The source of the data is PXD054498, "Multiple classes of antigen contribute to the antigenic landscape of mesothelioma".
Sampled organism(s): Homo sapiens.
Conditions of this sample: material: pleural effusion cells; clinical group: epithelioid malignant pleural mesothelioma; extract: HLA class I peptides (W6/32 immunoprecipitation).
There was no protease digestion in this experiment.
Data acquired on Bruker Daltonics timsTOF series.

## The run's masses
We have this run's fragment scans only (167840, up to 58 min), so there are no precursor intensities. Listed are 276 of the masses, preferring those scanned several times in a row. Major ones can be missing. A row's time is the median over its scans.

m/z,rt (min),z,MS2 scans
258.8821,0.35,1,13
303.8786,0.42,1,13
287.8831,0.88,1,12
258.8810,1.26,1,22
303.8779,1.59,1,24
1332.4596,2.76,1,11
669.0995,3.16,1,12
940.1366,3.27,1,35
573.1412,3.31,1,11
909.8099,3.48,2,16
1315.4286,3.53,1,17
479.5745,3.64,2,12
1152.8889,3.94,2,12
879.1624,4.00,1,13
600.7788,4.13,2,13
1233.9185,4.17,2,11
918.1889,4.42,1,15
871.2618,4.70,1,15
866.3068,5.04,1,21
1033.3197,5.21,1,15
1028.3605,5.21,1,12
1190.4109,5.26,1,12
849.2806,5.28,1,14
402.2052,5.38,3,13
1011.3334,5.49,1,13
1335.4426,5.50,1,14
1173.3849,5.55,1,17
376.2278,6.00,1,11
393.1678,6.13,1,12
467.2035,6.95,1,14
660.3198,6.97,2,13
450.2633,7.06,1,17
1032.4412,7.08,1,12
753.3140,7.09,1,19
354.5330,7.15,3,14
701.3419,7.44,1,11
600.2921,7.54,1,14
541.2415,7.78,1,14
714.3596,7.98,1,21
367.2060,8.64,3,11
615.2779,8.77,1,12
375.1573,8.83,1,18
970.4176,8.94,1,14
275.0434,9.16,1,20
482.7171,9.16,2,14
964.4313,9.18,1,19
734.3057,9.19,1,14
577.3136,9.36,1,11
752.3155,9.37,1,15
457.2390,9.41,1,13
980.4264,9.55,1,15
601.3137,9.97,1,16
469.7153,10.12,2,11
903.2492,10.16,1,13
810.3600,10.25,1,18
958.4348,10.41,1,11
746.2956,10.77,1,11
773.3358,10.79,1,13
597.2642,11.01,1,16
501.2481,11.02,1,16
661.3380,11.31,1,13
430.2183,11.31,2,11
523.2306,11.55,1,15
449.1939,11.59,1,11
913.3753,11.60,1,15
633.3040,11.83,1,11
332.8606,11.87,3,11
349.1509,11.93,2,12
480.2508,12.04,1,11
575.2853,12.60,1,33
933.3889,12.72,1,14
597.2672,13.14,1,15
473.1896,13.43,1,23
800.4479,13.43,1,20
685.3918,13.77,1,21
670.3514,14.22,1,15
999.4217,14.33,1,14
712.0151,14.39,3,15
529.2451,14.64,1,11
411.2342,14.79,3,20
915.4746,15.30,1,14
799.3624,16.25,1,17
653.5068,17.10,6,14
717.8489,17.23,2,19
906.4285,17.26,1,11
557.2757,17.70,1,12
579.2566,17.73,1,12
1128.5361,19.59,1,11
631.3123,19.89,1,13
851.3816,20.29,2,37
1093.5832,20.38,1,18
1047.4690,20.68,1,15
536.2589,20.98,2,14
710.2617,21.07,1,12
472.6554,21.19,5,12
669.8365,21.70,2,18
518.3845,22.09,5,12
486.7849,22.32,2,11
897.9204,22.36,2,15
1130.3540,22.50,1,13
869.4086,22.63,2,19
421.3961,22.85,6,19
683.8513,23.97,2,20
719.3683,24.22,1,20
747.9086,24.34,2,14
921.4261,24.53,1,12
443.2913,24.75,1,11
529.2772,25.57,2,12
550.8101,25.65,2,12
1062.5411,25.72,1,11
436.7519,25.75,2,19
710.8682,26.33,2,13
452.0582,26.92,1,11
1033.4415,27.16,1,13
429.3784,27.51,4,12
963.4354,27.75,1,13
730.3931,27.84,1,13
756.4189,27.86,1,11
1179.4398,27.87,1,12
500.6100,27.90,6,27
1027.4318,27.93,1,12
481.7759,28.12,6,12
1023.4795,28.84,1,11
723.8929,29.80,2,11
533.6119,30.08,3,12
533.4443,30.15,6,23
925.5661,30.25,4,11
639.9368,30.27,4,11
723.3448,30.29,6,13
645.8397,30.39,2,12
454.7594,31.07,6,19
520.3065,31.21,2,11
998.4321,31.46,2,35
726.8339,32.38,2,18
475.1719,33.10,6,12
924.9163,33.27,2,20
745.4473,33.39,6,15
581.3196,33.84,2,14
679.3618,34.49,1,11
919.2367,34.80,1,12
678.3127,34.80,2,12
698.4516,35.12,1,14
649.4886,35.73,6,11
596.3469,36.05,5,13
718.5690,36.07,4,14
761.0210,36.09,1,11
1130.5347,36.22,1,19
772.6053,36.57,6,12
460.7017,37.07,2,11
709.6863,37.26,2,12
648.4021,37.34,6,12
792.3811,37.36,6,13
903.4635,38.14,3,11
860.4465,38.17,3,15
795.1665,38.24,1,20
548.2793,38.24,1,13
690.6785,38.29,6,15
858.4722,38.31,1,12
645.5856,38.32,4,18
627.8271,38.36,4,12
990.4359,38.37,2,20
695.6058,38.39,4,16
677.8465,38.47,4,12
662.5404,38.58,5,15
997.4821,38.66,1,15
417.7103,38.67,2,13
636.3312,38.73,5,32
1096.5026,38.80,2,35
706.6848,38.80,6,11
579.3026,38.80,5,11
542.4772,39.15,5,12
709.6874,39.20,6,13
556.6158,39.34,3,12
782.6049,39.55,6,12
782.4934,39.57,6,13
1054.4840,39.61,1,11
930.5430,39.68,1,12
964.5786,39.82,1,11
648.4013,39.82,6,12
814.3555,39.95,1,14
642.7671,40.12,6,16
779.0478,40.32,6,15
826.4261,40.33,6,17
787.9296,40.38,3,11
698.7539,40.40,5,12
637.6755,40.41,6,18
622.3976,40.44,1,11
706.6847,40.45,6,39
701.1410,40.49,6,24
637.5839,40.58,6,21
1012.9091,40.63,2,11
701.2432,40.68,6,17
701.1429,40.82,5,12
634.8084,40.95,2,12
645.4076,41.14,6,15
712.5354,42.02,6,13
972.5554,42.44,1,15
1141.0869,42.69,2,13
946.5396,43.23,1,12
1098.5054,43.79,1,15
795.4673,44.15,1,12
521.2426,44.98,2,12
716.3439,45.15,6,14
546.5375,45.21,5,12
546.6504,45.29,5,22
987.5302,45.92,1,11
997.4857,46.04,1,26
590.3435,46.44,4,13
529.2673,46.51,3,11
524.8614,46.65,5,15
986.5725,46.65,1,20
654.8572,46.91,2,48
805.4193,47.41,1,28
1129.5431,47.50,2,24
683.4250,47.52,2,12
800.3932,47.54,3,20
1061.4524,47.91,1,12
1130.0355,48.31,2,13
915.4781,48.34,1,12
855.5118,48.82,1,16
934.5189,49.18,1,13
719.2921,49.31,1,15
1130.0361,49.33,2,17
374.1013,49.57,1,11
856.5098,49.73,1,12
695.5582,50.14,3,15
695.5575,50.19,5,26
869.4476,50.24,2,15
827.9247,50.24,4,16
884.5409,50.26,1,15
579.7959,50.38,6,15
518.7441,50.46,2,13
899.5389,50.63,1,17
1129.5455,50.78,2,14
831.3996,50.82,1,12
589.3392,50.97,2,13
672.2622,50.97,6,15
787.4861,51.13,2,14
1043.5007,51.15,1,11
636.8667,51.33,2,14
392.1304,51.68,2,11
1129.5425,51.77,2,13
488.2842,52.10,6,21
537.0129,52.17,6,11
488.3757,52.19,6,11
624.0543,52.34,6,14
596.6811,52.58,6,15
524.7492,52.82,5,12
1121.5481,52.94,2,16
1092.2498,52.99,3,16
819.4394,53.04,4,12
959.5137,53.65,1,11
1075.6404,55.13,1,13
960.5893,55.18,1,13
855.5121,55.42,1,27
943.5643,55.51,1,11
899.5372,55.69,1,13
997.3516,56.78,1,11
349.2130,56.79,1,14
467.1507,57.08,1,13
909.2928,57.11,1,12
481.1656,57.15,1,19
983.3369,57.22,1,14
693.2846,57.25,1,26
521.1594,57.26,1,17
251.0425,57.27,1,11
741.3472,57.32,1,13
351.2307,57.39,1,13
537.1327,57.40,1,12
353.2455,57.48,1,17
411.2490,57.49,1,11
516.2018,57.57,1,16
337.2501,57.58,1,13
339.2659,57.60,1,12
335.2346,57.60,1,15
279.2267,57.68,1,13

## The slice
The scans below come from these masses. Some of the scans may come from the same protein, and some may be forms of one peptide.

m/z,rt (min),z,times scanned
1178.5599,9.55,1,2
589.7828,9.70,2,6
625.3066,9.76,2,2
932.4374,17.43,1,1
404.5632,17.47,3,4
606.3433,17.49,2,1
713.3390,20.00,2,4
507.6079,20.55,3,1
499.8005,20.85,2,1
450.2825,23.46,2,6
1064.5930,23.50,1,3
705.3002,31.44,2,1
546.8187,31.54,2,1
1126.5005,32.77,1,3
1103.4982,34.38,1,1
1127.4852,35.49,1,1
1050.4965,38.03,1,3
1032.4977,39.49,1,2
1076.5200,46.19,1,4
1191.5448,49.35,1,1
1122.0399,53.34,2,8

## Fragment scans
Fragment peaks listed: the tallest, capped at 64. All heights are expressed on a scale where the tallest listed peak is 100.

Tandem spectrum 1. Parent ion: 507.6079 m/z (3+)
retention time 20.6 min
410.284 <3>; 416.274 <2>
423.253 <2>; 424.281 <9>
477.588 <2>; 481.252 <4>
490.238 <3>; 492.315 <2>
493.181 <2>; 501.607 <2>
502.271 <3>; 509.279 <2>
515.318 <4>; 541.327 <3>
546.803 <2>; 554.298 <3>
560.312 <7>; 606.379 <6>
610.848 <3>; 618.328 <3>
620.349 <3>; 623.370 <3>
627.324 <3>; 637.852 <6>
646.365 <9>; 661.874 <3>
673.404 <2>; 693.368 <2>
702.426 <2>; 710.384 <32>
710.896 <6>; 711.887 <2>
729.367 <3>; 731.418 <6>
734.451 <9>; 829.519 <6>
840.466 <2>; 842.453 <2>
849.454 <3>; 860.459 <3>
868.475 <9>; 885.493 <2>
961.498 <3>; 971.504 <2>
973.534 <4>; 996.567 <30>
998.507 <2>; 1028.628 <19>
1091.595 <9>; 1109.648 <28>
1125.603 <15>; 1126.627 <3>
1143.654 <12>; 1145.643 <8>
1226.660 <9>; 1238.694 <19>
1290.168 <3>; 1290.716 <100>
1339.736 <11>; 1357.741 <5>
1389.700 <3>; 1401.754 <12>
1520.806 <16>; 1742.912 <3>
Best match: TEFDARKLHKLY (prob. 0.99)
From: Chromodomain-helicase-DNA-binding protein 1 (CHD1, O14646) (or a close relative)
Annotation: 423.253 = y(3), 481.252 = b(8)++, 490.238 = internal-FDAR, 493.181 = b(4), 501.607 = p-H2O+++, 560.312 = y(4), 673.404 = y(5), 710.384 = y(11)++, 710.896 = y(11)++ 13C, 961.498 = b(8), 1028.628 = y(8), 1126.627 = y(9)-NH3, 1143.654 = y(9), 1226.660 = b(10), 1290.716 = y(10), 1339.736 = b(11), 1401.754 = y(11)-H2O, 1520.806 = p

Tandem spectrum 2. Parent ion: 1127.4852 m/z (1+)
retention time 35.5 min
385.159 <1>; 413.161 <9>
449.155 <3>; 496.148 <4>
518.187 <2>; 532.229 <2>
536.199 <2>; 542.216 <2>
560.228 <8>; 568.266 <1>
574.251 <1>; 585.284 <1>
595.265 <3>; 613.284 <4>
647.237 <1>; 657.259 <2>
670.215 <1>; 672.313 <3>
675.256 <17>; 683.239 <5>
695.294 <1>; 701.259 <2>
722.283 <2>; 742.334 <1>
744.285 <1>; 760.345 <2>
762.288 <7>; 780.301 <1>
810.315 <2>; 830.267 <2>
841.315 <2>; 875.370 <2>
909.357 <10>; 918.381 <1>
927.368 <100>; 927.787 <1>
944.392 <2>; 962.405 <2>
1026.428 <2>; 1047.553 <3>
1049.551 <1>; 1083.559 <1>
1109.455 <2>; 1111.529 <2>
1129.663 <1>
Best match: TVPEGEFDSF (prob. 0.99)
From: Tenascin-X (TNXB, P22105)
Annotation: 413.161 = internal-PEGE, 560.228 = internal-PEGEF, 585.284 = a(6), 595.265 = b(6)-H2O, 613.284 = b(6), 675.256 = internal-PEGEFD, 701.259 = y(6), 742.334 = b(7)-H2O, 760.345 = b(7), 875.370 = b(8), 909.357 = y(8)-H2O, 927.368 = y(8), 944.392 = b(9)-H2O, 962.405 = b(9), 1026.428 = y(9), 1109.455 = p-H2O

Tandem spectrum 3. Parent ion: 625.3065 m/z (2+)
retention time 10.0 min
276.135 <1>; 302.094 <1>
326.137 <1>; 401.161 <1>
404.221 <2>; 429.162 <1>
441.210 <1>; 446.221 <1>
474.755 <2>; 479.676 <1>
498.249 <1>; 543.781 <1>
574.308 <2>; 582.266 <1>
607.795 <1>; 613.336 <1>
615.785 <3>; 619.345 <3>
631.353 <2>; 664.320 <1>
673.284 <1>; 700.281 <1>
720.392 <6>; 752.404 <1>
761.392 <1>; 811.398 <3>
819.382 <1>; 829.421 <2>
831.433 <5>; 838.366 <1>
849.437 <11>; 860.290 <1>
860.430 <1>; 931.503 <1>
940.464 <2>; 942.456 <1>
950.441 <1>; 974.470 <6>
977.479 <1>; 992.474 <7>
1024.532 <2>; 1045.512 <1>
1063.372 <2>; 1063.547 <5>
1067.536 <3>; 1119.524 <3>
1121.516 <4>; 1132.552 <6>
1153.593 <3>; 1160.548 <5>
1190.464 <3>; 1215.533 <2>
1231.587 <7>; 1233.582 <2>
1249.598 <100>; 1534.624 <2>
Best match: GEDVETSKKWA (prob. 0.99)
From: Endothelial differentiation-related factor 1 (EDF1, O60869)
Annotation: 276.135 = y(2), 302.094 = b(3), 401.161 = b(4), 404.221 = y(3), 446.221 = internal-ETSK, 474.755 = y(8)++, 619.345 = y(5), 700.281 = b(7)-H2O, 720.392 = y(6), 831.433 = y(7)-H2O, 849.437 = y(7), 974.470 = b(9), 1045.512 = y(9)-H2O, 1063.547 = y(9), 1132.552 = a(10), 1160.548 = b(10), 1249.598 = p

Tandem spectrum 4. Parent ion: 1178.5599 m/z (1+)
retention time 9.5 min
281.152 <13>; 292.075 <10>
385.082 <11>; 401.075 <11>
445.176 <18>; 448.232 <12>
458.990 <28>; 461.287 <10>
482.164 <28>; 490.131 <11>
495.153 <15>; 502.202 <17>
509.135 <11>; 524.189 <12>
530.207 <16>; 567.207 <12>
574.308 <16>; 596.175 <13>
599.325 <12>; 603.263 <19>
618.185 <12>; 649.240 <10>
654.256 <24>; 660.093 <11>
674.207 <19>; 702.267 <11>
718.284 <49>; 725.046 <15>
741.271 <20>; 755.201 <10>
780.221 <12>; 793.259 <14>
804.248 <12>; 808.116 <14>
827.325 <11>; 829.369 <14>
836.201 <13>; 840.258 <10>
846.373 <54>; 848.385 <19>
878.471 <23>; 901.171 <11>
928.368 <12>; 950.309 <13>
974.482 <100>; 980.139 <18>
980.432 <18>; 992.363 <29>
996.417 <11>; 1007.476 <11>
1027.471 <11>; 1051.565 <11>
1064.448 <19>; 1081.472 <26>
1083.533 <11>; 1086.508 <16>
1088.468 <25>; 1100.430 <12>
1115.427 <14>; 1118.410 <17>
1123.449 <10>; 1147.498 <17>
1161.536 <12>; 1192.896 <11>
Best match: GEDVETSKKW (prob. 0.90)
From: Endothelial differentiation-related factor 1 (EDF1, O60869)
Annotation: 461.287 = y(3), 530.207 = b(5), 718.284 = b(7), 829.369 = b(8)-NH3, 846.373 = b(8), 974.482 = b(9), 1161.536 = p-NH3

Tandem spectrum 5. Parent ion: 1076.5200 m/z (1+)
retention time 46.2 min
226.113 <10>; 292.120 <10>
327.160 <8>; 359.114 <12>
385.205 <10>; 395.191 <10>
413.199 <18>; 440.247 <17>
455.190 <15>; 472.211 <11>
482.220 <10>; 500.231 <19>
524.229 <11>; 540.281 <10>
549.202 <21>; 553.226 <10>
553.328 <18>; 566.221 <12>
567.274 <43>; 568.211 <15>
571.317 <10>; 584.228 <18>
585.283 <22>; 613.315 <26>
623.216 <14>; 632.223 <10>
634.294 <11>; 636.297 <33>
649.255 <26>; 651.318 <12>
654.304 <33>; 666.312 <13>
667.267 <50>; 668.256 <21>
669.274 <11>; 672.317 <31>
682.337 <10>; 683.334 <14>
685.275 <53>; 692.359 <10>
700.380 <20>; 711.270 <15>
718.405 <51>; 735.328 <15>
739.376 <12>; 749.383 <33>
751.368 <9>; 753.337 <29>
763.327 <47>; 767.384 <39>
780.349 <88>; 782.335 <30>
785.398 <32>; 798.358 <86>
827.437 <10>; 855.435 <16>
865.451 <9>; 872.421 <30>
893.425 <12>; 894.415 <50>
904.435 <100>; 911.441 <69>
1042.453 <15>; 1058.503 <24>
Best match: ATPDSLSLSW (prob. 0.98)
From: Tenascin-X (TNXB, P22105)
Annotation: 292.120 = y(2), 413.199 = internal-PDSL, 472.211 = b(5), 500.231 = internal-PDSLS, 567.274 = b(6)-H2O, 585.283 = b(6), 613.315 = internal-PDSLSL, 654.304 = b(7)-H2O, 672.317 = b(7), 692.359 = y(6), 767.384 = b(8)-H2O, 785.398 = b(8), 872.421 = b(9), 904.435 = y(8), 1058.503 = p-H2O
Looks chimeric with: EDNPQTLLF/1 at m/z 1076.52, with 359.114 = b(3), 584.228 = b(5), 685.275 = b(6), 718.405 = y(6), 798.358 = b(7), 911.441 = b(8)

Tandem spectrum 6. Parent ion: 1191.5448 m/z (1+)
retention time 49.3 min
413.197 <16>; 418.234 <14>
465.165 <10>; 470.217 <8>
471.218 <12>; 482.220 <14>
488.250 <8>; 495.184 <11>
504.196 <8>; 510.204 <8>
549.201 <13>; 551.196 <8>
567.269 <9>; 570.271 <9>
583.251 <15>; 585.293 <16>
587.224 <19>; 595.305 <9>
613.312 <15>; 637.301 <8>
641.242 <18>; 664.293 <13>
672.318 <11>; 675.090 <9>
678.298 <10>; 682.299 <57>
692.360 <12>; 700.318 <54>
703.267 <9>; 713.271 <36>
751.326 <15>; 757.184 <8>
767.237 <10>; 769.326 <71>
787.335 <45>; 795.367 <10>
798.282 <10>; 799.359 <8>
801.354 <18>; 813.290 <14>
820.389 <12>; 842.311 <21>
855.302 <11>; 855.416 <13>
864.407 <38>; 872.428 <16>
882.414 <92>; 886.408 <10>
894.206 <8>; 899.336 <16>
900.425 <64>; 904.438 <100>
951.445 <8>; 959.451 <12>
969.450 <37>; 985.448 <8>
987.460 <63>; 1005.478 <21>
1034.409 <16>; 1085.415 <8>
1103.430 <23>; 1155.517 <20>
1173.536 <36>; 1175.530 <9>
Compared with scan 5, this peptide measures about 115.02 Da heavier. Shared peaks include that scan's y(6) and y(8). Moved by the same mass: scan 5's b(5) to 587.224 (b(6) here), b(6) to 700.318 (b(7) here), b(7) to 787.335 (b(8) here), b(8) to 900.425 (b(9) here), b(9) to 987.460 (b(10) here).
Best match: DATPDSLSLSW (prob. 0.99)
From: Tenascin-X (TNXB, P22105)
Annotation: 413.197 = internal-PDSL, 587.224 = b(6), 613.312 = internal-PDSLSL, 672.318 = a(7), 682.299 = b(7)-H2O, 692.360 = y(6), 700.318 = b(7), 769.326 = b(8)-H2O, 787.335 = b(8), 872.428 = a(9), 882.414 = b(9)-H2O, 886.408 = y(8)-H2O, 900.425 = b(9), 904.438 = y(8), 959.451 = a(10), 969.450 = b(10)-H2O, 987.460 = b(10), 1005.478 = y(9), 1173.536 = p-H2O

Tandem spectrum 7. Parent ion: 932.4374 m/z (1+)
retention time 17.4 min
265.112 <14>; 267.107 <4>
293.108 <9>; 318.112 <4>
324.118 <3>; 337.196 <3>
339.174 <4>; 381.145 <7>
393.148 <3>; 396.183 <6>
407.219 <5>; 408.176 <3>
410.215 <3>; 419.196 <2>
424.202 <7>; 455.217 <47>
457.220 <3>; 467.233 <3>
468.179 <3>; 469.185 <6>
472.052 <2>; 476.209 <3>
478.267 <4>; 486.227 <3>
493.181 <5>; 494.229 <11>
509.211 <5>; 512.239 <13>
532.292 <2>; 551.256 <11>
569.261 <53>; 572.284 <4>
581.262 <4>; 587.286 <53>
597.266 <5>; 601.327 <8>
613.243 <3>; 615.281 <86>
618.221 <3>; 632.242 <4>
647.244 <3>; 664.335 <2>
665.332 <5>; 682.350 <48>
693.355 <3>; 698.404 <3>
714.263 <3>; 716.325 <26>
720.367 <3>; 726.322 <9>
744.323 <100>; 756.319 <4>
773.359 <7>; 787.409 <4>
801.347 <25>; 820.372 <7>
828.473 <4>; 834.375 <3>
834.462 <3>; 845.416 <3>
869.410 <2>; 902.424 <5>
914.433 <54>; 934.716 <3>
Best match: SYIGGHEGL (prob. 0.99)
From: Chromodomain-helicase-DNA-binding protein 1 (CHD1, O14646)
Annotation: 267.107 = internal-HE, 381.145 = internal-GGHE, 455.217 = y(4), 494.229 = y(5)-H2O, 512.239 = y(5), 551.256 = y(6)-H2O, 569.261 = y(6), 587.286 = a(6), 597.266 = b(6)-H2O, 615.281 = b(6), 664.335 = y(7)-H2O, 682.350 = y(7), 716.325 = a(7), 726.322 = b(7)-H2O, 744.323 = b(7), 773.359 = a(8), 801.347 = b(8), 845.416 = y(8), 914.433 = p-H2O

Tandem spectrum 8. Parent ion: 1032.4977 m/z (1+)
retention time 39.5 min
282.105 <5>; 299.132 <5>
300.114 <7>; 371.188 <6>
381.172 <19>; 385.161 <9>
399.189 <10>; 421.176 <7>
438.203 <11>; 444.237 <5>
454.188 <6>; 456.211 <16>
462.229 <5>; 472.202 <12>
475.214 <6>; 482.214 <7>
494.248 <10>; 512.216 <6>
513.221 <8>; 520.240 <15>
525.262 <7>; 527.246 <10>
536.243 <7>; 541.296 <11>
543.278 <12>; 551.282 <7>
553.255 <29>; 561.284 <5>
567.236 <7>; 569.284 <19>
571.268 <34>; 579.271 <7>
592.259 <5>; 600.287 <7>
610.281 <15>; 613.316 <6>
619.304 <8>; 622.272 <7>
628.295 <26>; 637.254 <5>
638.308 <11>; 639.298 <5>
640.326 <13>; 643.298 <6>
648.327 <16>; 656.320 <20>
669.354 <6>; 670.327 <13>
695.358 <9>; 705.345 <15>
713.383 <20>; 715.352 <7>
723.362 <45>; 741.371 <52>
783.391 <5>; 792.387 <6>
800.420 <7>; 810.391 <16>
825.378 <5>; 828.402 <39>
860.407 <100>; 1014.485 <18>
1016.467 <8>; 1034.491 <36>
Best match: ATPDSVGLSW (prob. 0.99)
From: Tenascin-X (TNXB, P22105)
Annotation: 282.105 = internal-PDS-H2O, 300.114 = internal-PDS, 385.161 = b(4), 399.189 = internal-PDSV, 454.188 = b(5)-H2O, 456.211 = internal-PDSVG, 462.229 = y(4), 472.202 = b(5), 543.278 = y(5)-H2O, 553.255 = b(6)-H2O, 569.284 = internal-PDSVGL, 571.268 = b(6), 600.287 = a(7), 610.281 = b(7)-H2O, 628.295 = b(7), 648.327 = y(6), 713.383 = a(8), 723.362 = b(8)-H2O, 741.371 = b(8), 810.391 = b(9)-H2O, 828.402 = b(9), 860.407 = y(8), 1014.485 = p-H2O

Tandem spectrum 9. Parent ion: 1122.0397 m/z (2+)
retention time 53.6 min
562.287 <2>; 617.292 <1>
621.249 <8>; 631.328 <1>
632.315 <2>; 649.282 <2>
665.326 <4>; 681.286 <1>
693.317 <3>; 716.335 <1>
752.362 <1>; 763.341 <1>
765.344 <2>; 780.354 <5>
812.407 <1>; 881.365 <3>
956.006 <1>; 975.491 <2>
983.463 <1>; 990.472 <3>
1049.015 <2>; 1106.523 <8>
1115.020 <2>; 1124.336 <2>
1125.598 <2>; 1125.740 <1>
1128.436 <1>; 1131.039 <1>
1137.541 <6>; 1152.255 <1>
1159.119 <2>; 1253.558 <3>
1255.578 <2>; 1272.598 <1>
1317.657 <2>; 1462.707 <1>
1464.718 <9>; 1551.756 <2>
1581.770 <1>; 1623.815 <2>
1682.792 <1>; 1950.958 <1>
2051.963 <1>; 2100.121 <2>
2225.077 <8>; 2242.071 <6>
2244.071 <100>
Best match: EEAFQGTKVFVM(ox)PNGMLKSN (prob. 0.35); or EEAFQGTKVFVMPNGM(ox)LKSN (prob. 0.25)
The fragments leave the site open.
From: Proteasome activator complex subunit 3 (PSME3, P61289), if the peptide is right
Annotation (top candidate): 631.328 = y(6)-H2O, 632.315 = y(6)-NH3, 763.341 = b(7), 990.472 = b(9), 1049.015 = y(19)-NH3++, 1106.523 = y(10), 1137.541 = b(10), 1253.558 = y(11), 1462.707 = b(13)-H2O, 1581.770 = y(14)

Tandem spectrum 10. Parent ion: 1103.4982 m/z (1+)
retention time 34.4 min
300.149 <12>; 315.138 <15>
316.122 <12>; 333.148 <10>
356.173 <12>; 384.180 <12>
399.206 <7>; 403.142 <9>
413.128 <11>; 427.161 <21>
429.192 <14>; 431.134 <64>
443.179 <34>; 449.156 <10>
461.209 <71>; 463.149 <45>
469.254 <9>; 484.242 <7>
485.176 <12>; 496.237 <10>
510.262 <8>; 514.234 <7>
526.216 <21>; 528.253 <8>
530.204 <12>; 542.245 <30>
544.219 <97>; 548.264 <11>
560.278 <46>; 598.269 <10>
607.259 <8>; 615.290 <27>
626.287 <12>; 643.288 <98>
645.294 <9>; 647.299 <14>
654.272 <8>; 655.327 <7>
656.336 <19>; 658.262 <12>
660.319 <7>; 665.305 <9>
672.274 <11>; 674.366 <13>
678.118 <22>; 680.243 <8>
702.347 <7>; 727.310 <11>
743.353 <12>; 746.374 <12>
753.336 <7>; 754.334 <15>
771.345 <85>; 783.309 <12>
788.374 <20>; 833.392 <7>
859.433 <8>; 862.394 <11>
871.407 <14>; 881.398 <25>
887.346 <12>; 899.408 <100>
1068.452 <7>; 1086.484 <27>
Best match: DEGELVQQW (prob. 0.99)
From: Probable ATP-dependent RNA helicase DDX10 (DDX10, Q13206)
Annotation: 300.149 = internal-GEL, 315.138 = y(2)-H2O, 333.148 = y(2), 403.142 = a(4), 413.128 = b(4)-H2O, 429.192 = internal-EGEL, 431.134 = b(4), 461.209 = y(3), 526.216 = b(5)-H2O, 544.219 = b(5), 560.278 = y(4), 615.290 = a(6), 643.288 = b(6), 656.336 = y(5)-NH3, 743.353 = a(7), 753.336 = b(7)-H2O, 771.345 = b(7), 859.433 = y(7), 871.407 = a(8), 881.398 = b(8)-H2O, 899.408 = b(8)

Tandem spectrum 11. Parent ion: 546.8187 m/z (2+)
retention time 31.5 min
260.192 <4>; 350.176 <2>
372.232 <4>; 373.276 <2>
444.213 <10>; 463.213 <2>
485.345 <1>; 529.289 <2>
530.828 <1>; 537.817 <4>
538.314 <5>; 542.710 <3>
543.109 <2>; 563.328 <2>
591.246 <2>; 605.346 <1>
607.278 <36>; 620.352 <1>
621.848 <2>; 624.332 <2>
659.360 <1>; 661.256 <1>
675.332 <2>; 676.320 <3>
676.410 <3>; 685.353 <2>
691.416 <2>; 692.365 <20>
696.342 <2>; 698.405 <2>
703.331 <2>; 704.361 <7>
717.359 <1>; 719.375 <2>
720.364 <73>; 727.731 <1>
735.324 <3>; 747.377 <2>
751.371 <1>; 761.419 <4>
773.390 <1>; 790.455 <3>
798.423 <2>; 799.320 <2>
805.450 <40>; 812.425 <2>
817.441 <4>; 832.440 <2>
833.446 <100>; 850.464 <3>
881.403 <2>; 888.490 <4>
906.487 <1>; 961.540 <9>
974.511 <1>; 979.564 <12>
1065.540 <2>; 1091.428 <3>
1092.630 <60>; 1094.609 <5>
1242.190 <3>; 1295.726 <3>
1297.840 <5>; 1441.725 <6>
Best match: TRADYLIKL (prob. 0.50); or TRADYLLKL (prob. 0.30)
These differ only by I and L, which have the same mass.
From: Chromodomain-helicase-DNA-binding protein 1 (CHD1, O14646) (or a close relative), if the peptide is right
Annotation (top candidate): 260.192 = y(2), 373.276 = y(3), 444.213 = b(4), 463.213 = internal-ADYL, 537.817 = p-H2O++, 538.314 = p-NH3++, 607.278 = b(5), 692.365 = a(6), 703.331 = b(6)-NH3, 720.364 = b(6), 805.450 = a(7), 833.446 = b(7), 961.540 = b(8), 1092.630 = p

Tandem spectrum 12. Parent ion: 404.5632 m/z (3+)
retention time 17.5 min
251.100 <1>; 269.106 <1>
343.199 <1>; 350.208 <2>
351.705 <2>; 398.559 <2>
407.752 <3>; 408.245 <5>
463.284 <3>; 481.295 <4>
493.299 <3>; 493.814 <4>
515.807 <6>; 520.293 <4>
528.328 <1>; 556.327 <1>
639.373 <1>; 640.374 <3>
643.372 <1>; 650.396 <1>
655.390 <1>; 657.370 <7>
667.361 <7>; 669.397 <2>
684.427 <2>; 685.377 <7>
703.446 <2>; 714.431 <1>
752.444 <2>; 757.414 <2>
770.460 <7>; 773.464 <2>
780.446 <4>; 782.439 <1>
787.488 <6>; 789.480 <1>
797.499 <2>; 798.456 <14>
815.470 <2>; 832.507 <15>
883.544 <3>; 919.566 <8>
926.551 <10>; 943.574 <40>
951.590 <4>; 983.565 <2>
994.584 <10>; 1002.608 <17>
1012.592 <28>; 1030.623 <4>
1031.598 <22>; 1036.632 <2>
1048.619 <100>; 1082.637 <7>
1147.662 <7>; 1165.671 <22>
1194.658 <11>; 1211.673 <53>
Best match: EIRRFIKSY (prob. 0.99)
From: Chromodomain-helicase-DNA-binding protein 1 (CHD1, O14646)
Annotation: 251.100 = y(2)-H2O, 269.106 = y(2), 343.199 = b(5)-NH3++, 351.705 = b(5)++, 398.559 = p-H2O+++, 408.245 = b(6)++, 463.284 = b(7)-H2O++, 515.807 = b(8)++, 657.370 = y(5), 685.377 = b(5)-NH3, 787.488 = a(6), 797.499 = b(6)-H2O, 798.456 = b(6)-NH3, 815.470 = b(6), 926.551 = b(7)-NH3, 943.574 = b(7), 1002.608 = a(8), 1012.592 = b(8)-H2O, 1030.623 = b(8), 1082.637 = y(8), 1211.673 = p

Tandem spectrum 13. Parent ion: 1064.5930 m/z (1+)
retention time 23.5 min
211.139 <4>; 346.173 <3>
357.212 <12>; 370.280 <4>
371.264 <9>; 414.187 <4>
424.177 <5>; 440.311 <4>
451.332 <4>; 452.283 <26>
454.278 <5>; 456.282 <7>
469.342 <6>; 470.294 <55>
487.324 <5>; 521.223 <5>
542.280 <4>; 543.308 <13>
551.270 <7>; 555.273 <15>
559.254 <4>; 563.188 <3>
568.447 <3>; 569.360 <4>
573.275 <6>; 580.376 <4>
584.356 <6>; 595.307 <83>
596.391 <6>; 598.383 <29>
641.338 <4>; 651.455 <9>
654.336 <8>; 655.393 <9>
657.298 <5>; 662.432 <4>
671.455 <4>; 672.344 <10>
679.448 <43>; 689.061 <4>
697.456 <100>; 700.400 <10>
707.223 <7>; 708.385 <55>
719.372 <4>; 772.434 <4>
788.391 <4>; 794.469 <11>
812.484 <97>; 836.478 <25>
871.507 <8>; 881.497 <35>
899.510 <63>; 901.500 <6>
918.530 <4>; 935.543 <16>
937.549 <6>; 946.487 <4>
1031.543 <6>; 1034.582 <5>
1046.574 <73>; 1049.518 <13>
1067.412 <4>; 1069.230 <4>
Best match: EVKLKVDSF (prob. 0.99)
From: Proteasome activator complex subunit 3 (PSME3, P61289)
Annotation: 357.212 = b(3), 370.280 = internal-KLK, 452.283 = b(4)-H2O, 456.282 = internal-LKVD, 469.342 = internal-VKLK, 470.294 = b(4), 580.376 = b(5)-H2O, 595.307 = y(5), 598.383 = b(5), 679.448 = b(6)-H2O, 697.456 = b(6), 708.385 = y(6), 794.469 = b(7)-H2O, 812.484 = b(7), 836.478 = y(7), 871.507 = a(8), 881.497 = b(8)-H2O, 899.510 = b(8), 918.530 = y(8)-NH3, 935.543 = y(8), 1046.574 = p-H2O

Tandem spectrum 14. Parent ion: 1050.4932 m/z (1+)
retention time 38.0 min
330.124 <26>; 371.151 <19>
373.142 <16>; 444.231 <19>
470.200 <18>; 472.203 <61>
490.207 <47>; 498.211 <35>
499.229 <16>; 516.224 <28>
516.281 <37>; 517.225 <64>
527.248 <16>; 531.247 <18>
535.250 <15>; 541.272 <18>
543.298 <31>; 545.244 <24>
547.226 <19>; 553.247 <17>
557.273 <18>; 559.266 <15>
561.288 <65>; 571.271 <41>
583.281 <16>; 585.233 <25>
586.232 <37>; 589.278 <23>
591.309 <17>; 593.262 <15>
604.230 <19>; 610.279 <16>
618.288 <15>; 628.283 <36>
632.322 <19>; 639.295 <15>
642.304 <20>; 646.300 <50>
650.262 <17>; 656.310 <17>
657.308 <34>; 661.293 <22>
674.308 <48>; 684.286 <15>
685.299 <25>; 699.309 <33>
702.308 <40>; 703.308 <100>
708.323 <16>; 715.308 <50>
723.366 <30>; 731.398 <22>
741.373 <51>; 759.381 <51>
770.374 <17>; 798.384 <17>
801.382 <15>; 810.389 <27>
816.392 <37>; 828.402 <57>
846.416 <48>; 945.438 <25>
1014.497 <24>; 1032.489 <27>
Best match: VTSDSVGLSW (prob. 0.95)
From: Tenascin-X (TNXB, P22105)
Annotation: 472.203 = b(5)-H2O, 490.207 = b(5), 543.298 = y(5)-H2O, 561.288 = y(5), 571.271 = b(6)-H2O, 589.278 = b(6), 628.283 = b(7)-H2O, 646.300 = b(7), 741.373 = b(8)-H2O, 759.381 = b(8), 828.402 = b(9)-H2O, 846.416 = b(9), 1032.489 = p-H2O

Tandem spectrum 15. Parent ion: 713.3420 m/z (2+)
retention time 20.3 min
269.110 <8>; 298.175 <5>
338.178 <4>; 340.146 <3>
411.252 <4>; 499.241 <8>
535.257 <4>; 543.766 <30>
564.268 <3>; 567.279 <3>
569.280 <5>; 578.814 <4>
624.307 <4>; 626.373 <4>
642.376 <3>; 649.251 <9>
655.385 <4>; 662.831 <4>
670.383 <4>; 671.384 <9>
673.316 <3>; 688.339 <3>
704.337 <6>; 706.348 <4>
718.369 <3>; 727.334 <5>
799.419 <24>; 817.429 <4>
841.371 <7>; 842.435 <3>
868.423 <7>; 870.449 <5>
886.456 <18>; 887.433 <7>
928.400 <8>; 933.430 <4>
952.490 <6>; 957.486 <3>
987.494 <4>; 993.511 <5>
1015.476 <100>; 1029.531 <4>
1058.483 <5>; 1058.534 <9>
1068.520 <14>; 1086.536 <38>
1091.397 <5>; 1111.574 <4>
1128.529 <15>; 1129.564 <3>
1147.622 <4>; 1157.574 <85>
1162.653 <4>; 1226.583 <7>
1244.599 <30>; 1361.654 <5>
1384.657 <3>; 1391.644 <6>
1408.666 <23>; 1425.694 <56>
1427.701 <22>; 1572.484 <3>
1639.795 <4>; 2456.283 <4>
Best match: AELRTVESEAASY (prob. 0.99)
From: Proteasome activator complex subunit 3 (PSME3, P61289)
Annotation: 269.110 = y(2), 340.146 = y(3), 499.241 = b(9)-H2O++, 535.257 = b(10)-NH3++, 543.766 = b(10)++, 670.383 = b(6), 704.337 = p-H2O++, 799.419 = b(7), 868.423 = b(8)-H2O, 886.456 = b(8), 987.494 = a(9), 1015.476 = b(9), 1058.534 = a(10), 1068.520 = b(10)-H2O, 1086.536 = b(10), 1129.564 = a(11), 1157.574 = b(11), 1226.583 = b(12)-H2O, 1244.599 = b(12)

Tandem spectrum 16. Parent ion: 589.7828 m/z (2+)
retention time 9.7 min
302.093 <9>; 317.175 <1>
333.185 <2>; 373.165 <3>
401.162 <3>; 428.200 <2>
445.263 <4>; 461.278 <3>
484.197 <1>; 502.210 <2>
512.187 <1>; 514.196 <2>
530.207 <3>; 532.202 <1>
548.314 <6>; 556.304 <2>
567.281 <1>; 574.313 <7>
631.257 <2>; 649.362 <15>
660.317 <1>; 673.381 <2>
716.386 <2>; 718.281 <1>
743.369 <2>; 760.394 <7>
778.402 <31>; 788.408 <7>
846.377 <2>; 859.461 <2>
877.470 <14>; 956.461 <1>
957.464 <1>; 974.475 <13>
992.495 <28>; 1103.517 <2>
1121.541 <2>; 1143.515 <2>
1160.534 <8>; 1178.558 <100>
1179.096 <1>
Same neutral mass as scan 4, in a different charge state and at about the same time. Shared peaks include scan 4's b(5), b(7), b(8), b(9) and y(3).
Best match: GEDVETSKKW (prob. 0.99)
From: Endothelial differentiation-related factor 1 (EDF1, O60869)
Annotation: 302.093 = b(3), 317.175 = internal-TSK, 333.185 = y(2), 373.165 = a(4), 401.162 = b(4), 461.278 = y(3), 502.210 = a(5), 512.187 = b(5)-H2O, 530.207 = b(5), 548.314 = y(4), 631.257 = b(6), 649.362 = y(5), 718.281 = b(7), 760.394 = y(6)-H2O, 778.402 = y(6), 846.377 = b(8), 859.461 = y(7)-H2O, 877.470 = y(7), 956.461 = b(9)-H2O, 957.464 = b(9)-H2O 13C, 974.475 = b(9), 992.495 = y(8), 1103.517 = y(9)-H2O, 1121.541 = y(9), 1178.558 = p

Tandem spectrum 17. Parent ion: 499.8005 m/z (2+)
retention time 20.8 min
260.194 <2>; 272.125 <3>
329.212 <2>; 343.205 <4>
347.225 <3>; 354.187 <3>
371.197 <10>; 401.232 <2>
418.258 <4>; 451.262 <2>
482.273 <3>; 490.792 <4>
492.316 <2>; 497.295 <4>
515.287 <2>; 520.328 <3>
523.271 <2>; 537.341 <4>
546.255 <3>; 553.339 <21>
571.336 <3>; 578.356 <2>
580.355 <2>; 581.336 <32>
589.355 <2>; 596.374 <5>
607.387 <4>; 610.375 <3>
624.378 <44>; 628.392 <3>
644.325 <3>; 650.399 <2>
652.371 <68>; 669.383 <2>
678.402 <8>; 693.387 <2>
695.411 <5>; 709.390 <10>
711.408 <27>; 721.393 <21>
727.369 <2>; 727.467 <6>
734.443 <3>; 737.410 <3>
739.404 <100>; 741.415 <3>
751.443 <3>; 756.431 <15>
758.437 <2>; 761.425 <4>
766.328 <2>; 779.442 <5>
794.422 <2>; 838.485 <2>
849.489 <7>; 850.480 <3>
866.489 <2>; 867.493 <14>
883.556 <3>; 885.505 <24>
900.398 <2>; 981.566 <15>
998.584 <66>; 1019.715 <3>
Best match: DRVPLASKL (prob. 0.99)
From: Transcription initiation factor TFIID subunit 7 (TAF7, Q15545)
Annotation: 260.194 = y(2), 272.125 = b(2), 329.212 = y(3)-H2O, 343.205 = a(3), 347.225 = y(3), 371.197 = b(3), 401.232 = y(4)-NH3, 418.258 = y(4), 490.792 = p-H2O++, 497.295 = internal-PLASK, 553.339 = a(5), 581.336 = b(5), 610.375 = y(6)-H2O, 624.378 = a(6), 628.392 = y(6), 652.371 = b(6), 711.408 = a(7), 721.393 = b(7)-H2O, 727.467 = y(7), 739.404 = b(7), 849.489 = b(8)-H2O, 850.480 = b(8)-NH3, 867.493 = b(8), 883.556 = y(8), 998.584 = p

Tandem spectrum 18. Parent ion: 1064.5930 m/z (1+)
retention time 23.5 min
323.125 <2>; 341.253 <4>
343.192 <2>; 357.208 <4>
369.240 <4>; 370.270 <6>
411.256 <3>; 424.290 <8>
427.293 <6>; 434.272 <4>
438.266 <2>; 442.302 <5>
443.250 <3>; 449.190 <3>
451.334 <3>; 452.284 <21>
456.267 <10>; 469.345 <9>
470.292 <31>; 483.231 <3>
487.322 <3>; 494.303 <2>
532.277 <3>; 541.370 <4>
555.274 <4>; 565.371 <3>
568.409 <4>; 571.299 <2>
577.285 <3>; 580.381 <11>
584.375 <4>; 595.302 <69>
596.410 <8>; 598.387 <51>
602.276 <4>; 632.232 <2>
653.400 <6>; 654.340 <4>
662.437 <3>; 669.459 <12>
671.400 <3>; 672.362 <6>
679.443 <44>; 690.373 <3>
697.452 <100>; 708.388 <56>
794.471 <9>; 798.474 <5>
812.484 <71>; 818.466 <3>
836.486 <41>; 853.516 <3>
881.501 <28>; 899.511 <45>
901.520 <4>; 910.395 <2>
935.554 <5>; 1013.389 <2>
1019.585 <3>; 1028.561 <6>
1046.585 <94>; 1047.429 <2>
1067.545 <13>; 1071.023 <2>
The same precursor as scan 13 and at about the same time. Recurring here: scan 13's b(5), b(6), b(7), b(8), y(5), y(6), y(7) and y(8).
Best match: EVKLKVDSF (prob. 0.99)
From: Proteasome activator complex subunit 3 (PSME3, P61289)
Annotation: 341.253 = internal-VKL, 343.192 = internal-KVD, 357.208 = b(3), 442.302 = a(4), 449.190 = y(4)-H2O, 452.284 = b(4)-H2O, 469.345 = internal-VKLK, 470.292 = b(4), 577.285 = y(5)-H2O, 580.381 = b(5)-H2O, 595.302 = y(5), 598.387 = b(5), 669.459 = a(6), 679.443 = b(6)-H2O, 690.373 = y(6)-H2O, 697.452 = b(6), 708.388 = y(6), 794.471 = b(7)-H2O, 812.484 = b(7), 818.466 = y(7)-H2O, 836.486 = y(7), 881.501 = b(8)-H2O, 899.511 = b(8), 935.554 = y(8), 1046.585 = p-H2O

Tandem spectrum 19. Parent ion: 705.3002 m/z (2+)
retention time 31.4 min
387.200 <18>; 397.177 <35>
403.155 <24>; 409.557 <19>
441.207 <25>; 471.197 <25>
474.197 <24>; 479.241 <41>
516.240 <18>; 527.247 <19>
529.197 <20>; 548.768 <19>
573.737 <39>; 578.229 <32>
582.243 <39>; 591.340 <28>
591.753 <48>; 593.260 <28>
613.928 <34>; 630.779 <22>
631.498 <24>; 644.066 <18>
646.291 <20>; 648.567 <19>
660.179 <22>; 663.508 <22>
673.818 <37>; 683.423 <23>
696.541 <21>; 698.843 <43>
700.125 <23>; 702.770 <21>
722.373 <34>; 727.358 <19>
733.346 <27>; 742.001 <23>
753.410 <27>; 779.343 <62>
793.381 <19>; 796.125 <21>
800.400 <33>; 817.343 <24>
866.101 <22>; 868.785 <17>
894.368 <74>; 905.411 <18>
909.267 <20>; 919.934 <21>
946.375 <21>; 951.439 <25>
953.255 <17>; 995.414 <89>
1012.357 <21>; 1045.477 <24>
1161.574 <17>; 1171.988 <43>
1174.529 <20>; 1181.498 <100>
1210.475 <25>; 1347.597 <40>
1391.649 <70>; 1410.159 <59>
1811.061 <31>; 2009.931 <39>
Best match: EVWTDWNNMSK (prob. 0.99)
From: Cilia- and flagella-associated protein 68 (CFAP68, Q9H5F2)
Annotation: 387.200 = a(3), 403.155 = internal-WTD, 516.240 = b(4), 582.243 = y(9)-H2O++, 593.260 = y(5), 779.343 = y(6), 817.343 = b(6), 894.368 = y(7), 995.414 = y(8), 1181.498 = y(9)

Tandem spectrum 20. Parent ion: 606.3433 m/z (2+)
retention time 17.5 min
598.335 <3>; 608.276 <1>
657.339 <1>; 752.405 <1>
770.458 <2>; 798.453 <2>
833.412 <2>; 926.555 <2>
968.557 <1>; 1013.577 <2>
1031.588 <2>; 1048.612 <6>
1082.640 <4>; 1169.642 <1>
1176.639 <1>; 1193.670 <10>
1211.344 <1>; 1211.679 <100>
Best match: EIRRFIKSY (prob. 0.90)
From: Chromodomain-helicase-DNA-binding protein 1 (CHD1, O14646)
Annotation: 657.339 = y(5), 798.453 = b(6)-NH3, 926.555 = b(7)-NH3, 1013.577 = b(8)-NH3, 1082.640 = y(8), 1211.679 = p

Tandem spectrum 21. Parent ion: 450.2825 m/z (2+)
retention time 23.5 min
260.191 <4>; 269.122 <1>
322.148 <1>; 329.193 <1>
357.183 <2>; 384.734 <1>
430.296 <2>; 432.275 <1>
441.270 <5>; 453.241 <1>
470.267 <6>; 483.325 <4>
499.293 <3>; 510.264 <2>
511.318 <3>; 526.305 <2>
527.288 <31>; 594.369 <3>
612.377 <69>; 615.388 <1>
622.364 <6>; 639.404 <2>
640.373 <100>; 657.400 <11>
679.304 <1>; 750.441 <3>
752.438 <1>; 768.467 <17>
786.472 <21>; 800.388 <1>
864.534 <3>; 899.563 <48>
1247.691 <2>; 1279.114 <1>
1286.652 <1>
Best match: ERAIGLKL (prob. 0.90)
From: Endothelial differentiation-related factor 1 (EDF1, O60869)
Annotation: 260.191 = y(2), 269.122 = b(2)-NH3, 329.193 = a(3), 357.183 = b(3), 384.734 = b(7)++, 430.296 = y(4), 441.270 = p-H2O++, 453.241 = b(4)-NH3, 470.267 = b(4), 499.293 = a(5), 510.264 = b(5)-NH3, 527.288 = b(5), 612.377 = a(6), 622.364 = b(6)-H2O, 640.373 = b(6), 750.441 = b(7)-H2O, 768.467 = b(7), 899.563 = p

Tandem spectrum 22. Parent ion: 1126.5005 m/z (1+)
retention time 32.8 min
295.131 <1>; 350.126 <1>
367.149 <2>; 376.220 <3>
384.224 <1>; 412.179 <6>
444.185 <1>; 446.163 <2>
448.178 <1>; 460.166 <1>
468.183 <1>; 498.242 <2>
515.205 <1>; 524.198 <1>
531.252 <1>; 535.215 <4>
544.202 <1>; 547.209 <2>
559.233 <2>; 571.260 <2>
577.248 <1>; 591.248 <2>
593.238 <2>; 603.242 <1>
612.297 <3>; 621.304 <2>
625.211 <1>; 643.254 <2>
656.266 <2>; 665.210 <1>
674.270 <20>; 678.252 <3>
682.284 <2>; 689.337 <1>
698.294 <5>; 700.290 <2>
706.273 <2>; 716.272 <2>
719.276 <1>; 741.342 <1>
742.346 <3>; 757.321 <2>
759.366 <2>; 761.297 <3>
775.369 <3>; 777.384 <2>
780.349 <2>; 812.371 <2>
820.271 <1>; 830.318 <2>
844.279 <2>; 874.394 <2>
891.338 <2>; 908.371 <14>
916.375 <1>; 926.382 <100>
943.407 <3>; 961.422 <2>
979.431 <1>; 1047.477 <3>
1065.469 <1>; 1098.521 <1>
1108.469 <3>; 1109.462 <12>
Best match: TVPEGQFDSF (prob. 0.99)
From: Tenascin-X (TNXB, P22105)
Annotation: 412.179 = internal-PEGQ, 448.178 = internal-GQFD, 515.205 = y(4), 612.297 = b(6), 674.270 = internal-PEGQFD, 682.284 = y(6)-H2O, 700.290 = y(6), 741.342 = b(7)-H2O, 742.346 = b(7)-NH3, 759.366 = b(7), 874.394 = b(8), 908.371 = y(8)-H2O, 926.382 = y(8), 943.407 = b(9)-H2O, 961.422 = b(9), 1108.469 = p-H2O, 1109.462 = p-NH3

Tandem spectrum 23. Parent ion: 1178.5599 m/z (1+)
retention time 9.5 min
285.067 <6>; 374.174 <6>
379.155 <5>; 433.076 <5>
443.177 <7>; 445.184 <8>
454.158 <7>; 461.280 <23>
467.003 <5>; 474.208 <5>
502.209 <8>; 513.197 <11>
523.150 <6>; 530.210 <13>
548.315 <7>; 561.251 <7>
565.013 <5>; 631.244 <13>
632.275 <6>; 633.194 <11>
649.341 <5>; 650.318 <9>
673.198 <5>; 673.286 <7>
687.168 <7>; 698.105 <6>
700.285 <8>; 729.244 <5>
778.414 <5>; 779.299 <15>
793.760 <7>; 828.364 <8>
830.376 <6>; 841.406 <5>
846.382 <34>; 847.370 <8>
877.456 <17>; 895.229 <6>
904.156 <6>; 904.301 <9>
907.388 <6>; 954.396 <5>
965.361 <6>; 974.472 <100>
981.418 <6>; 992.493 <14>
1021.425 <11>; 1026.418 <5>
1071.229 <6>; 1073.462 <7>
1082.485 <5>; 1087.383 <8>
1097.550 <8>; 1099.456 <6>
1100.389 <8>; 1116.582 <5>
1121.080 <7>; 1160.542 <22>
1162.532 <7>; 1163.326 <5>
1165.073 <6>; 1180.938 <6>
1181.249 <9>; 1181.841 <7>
Same precursor as scan 4 and at about the same time. The peaks in common include that scan's b(5), b(8), b(9) and y(3).
Best match: GEDVETSKKW (prob. 0.99)
From: Endothelial differentiation-related factor 1 (EDF1, O60869)
Annotation: 445.184 = internal-DVET, 461.280 = y(3), 502.209 = a(5), 530.210 = b(5), 548.315 = y(4), 631.244 = b(6), 649.341 = y(5), 700.285 = b(7)-H2O, 778.414 = y(6), 828.364 = b(8)-H2O, 846.382 = b(8), 877.456 = y(7), 974.472 = b(9), 992.493 = y(8), 1160.542 = p-H2O

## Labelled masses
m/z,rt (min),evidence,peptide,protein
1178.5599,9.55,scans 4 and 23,GEDVETSKKW,EDF1
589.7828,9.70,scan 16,GEDVETSKKW,EDF1
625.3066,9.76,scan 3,GEDVETSKKWA,EDF1
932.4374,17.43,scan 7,SYIGGHEGL,CHD1
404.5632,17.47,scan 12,EIRRFIKSY,CHD1
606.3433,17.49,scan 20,EIRRFIKSY,CHD1
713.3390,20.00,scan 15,AELRTVESEAASY,PSME3
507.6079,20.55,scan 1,TEFDARKLHKLY,CHD1 (or a close relative)
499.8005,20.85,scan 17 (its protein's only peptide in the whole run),DRVPLASKL,TAF7 (rests on one peptide)
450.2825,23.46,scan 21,ERAIGLKL,EDF1
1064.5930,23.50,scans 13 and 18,EVKLKVDSF,PSME3
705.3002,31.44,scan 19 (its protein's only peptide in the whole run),EVWTDWNNMSK,CFAP68 (rests on one peptide)
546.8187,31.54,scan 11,TRADYLIKL (uncertain),"CHD1 (or a close relative), if the peptide is right"
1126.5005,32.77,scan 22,TVPEGQFDSF,TNXB
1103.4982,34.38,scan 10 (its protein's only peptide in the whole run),DEGELVQQW,DDX10 (rests on one peptide)
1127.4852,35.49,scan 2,TVPEGEFDSF,TNXB
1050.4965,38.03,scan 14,VTSDSVGLSW,TNXB
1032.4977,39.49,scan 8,ATPDSVGLSW,TNXB
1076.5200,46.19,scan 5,ATPDSLSLSW,TNXB
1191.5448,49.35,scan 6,DATPDSLSLSW,TNXB
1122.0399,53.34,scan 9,EEAFQGTKVFVM(ox)PNGMLKSN (only a guess),"PSME3, if the peptide is right"

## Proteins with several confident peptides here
- Scans 1, 7, 12 and 20: 3 peptides of Chromodomain-helicase-DNA-binding protein 1 (CHD1, O14646). These scans cover residues 471-479, 1130-1138 and 1486-1497 of its 1710 residues. 1 of the peptides could also come from a close relative. Scan 11 may belong here too.
- Scans 2, 5, 6, 8, 14 and 22: 6 peptides of Tenascin-X (TNXB, P22105). These scans cover residues 1083-1092, 1495-1504, 1997-2007, 3273-3282 and 3366-3375 of its 4244 residues.
- Scans 3, 4, 16, 21 and 23: 3 peptides of Endothelial differentiation-related factor 1 (EDF1, O60869). These scans cover residues 35-45 and 125-132 of its 148 residues.
- Scans 13, 15 and 18: 2 peptides of Proteasome activator complex subunit 3 (PSME3, P61289). These scans cover residues 10-18 and 163-175 of its 254 residues. Scan 9 may belong here too.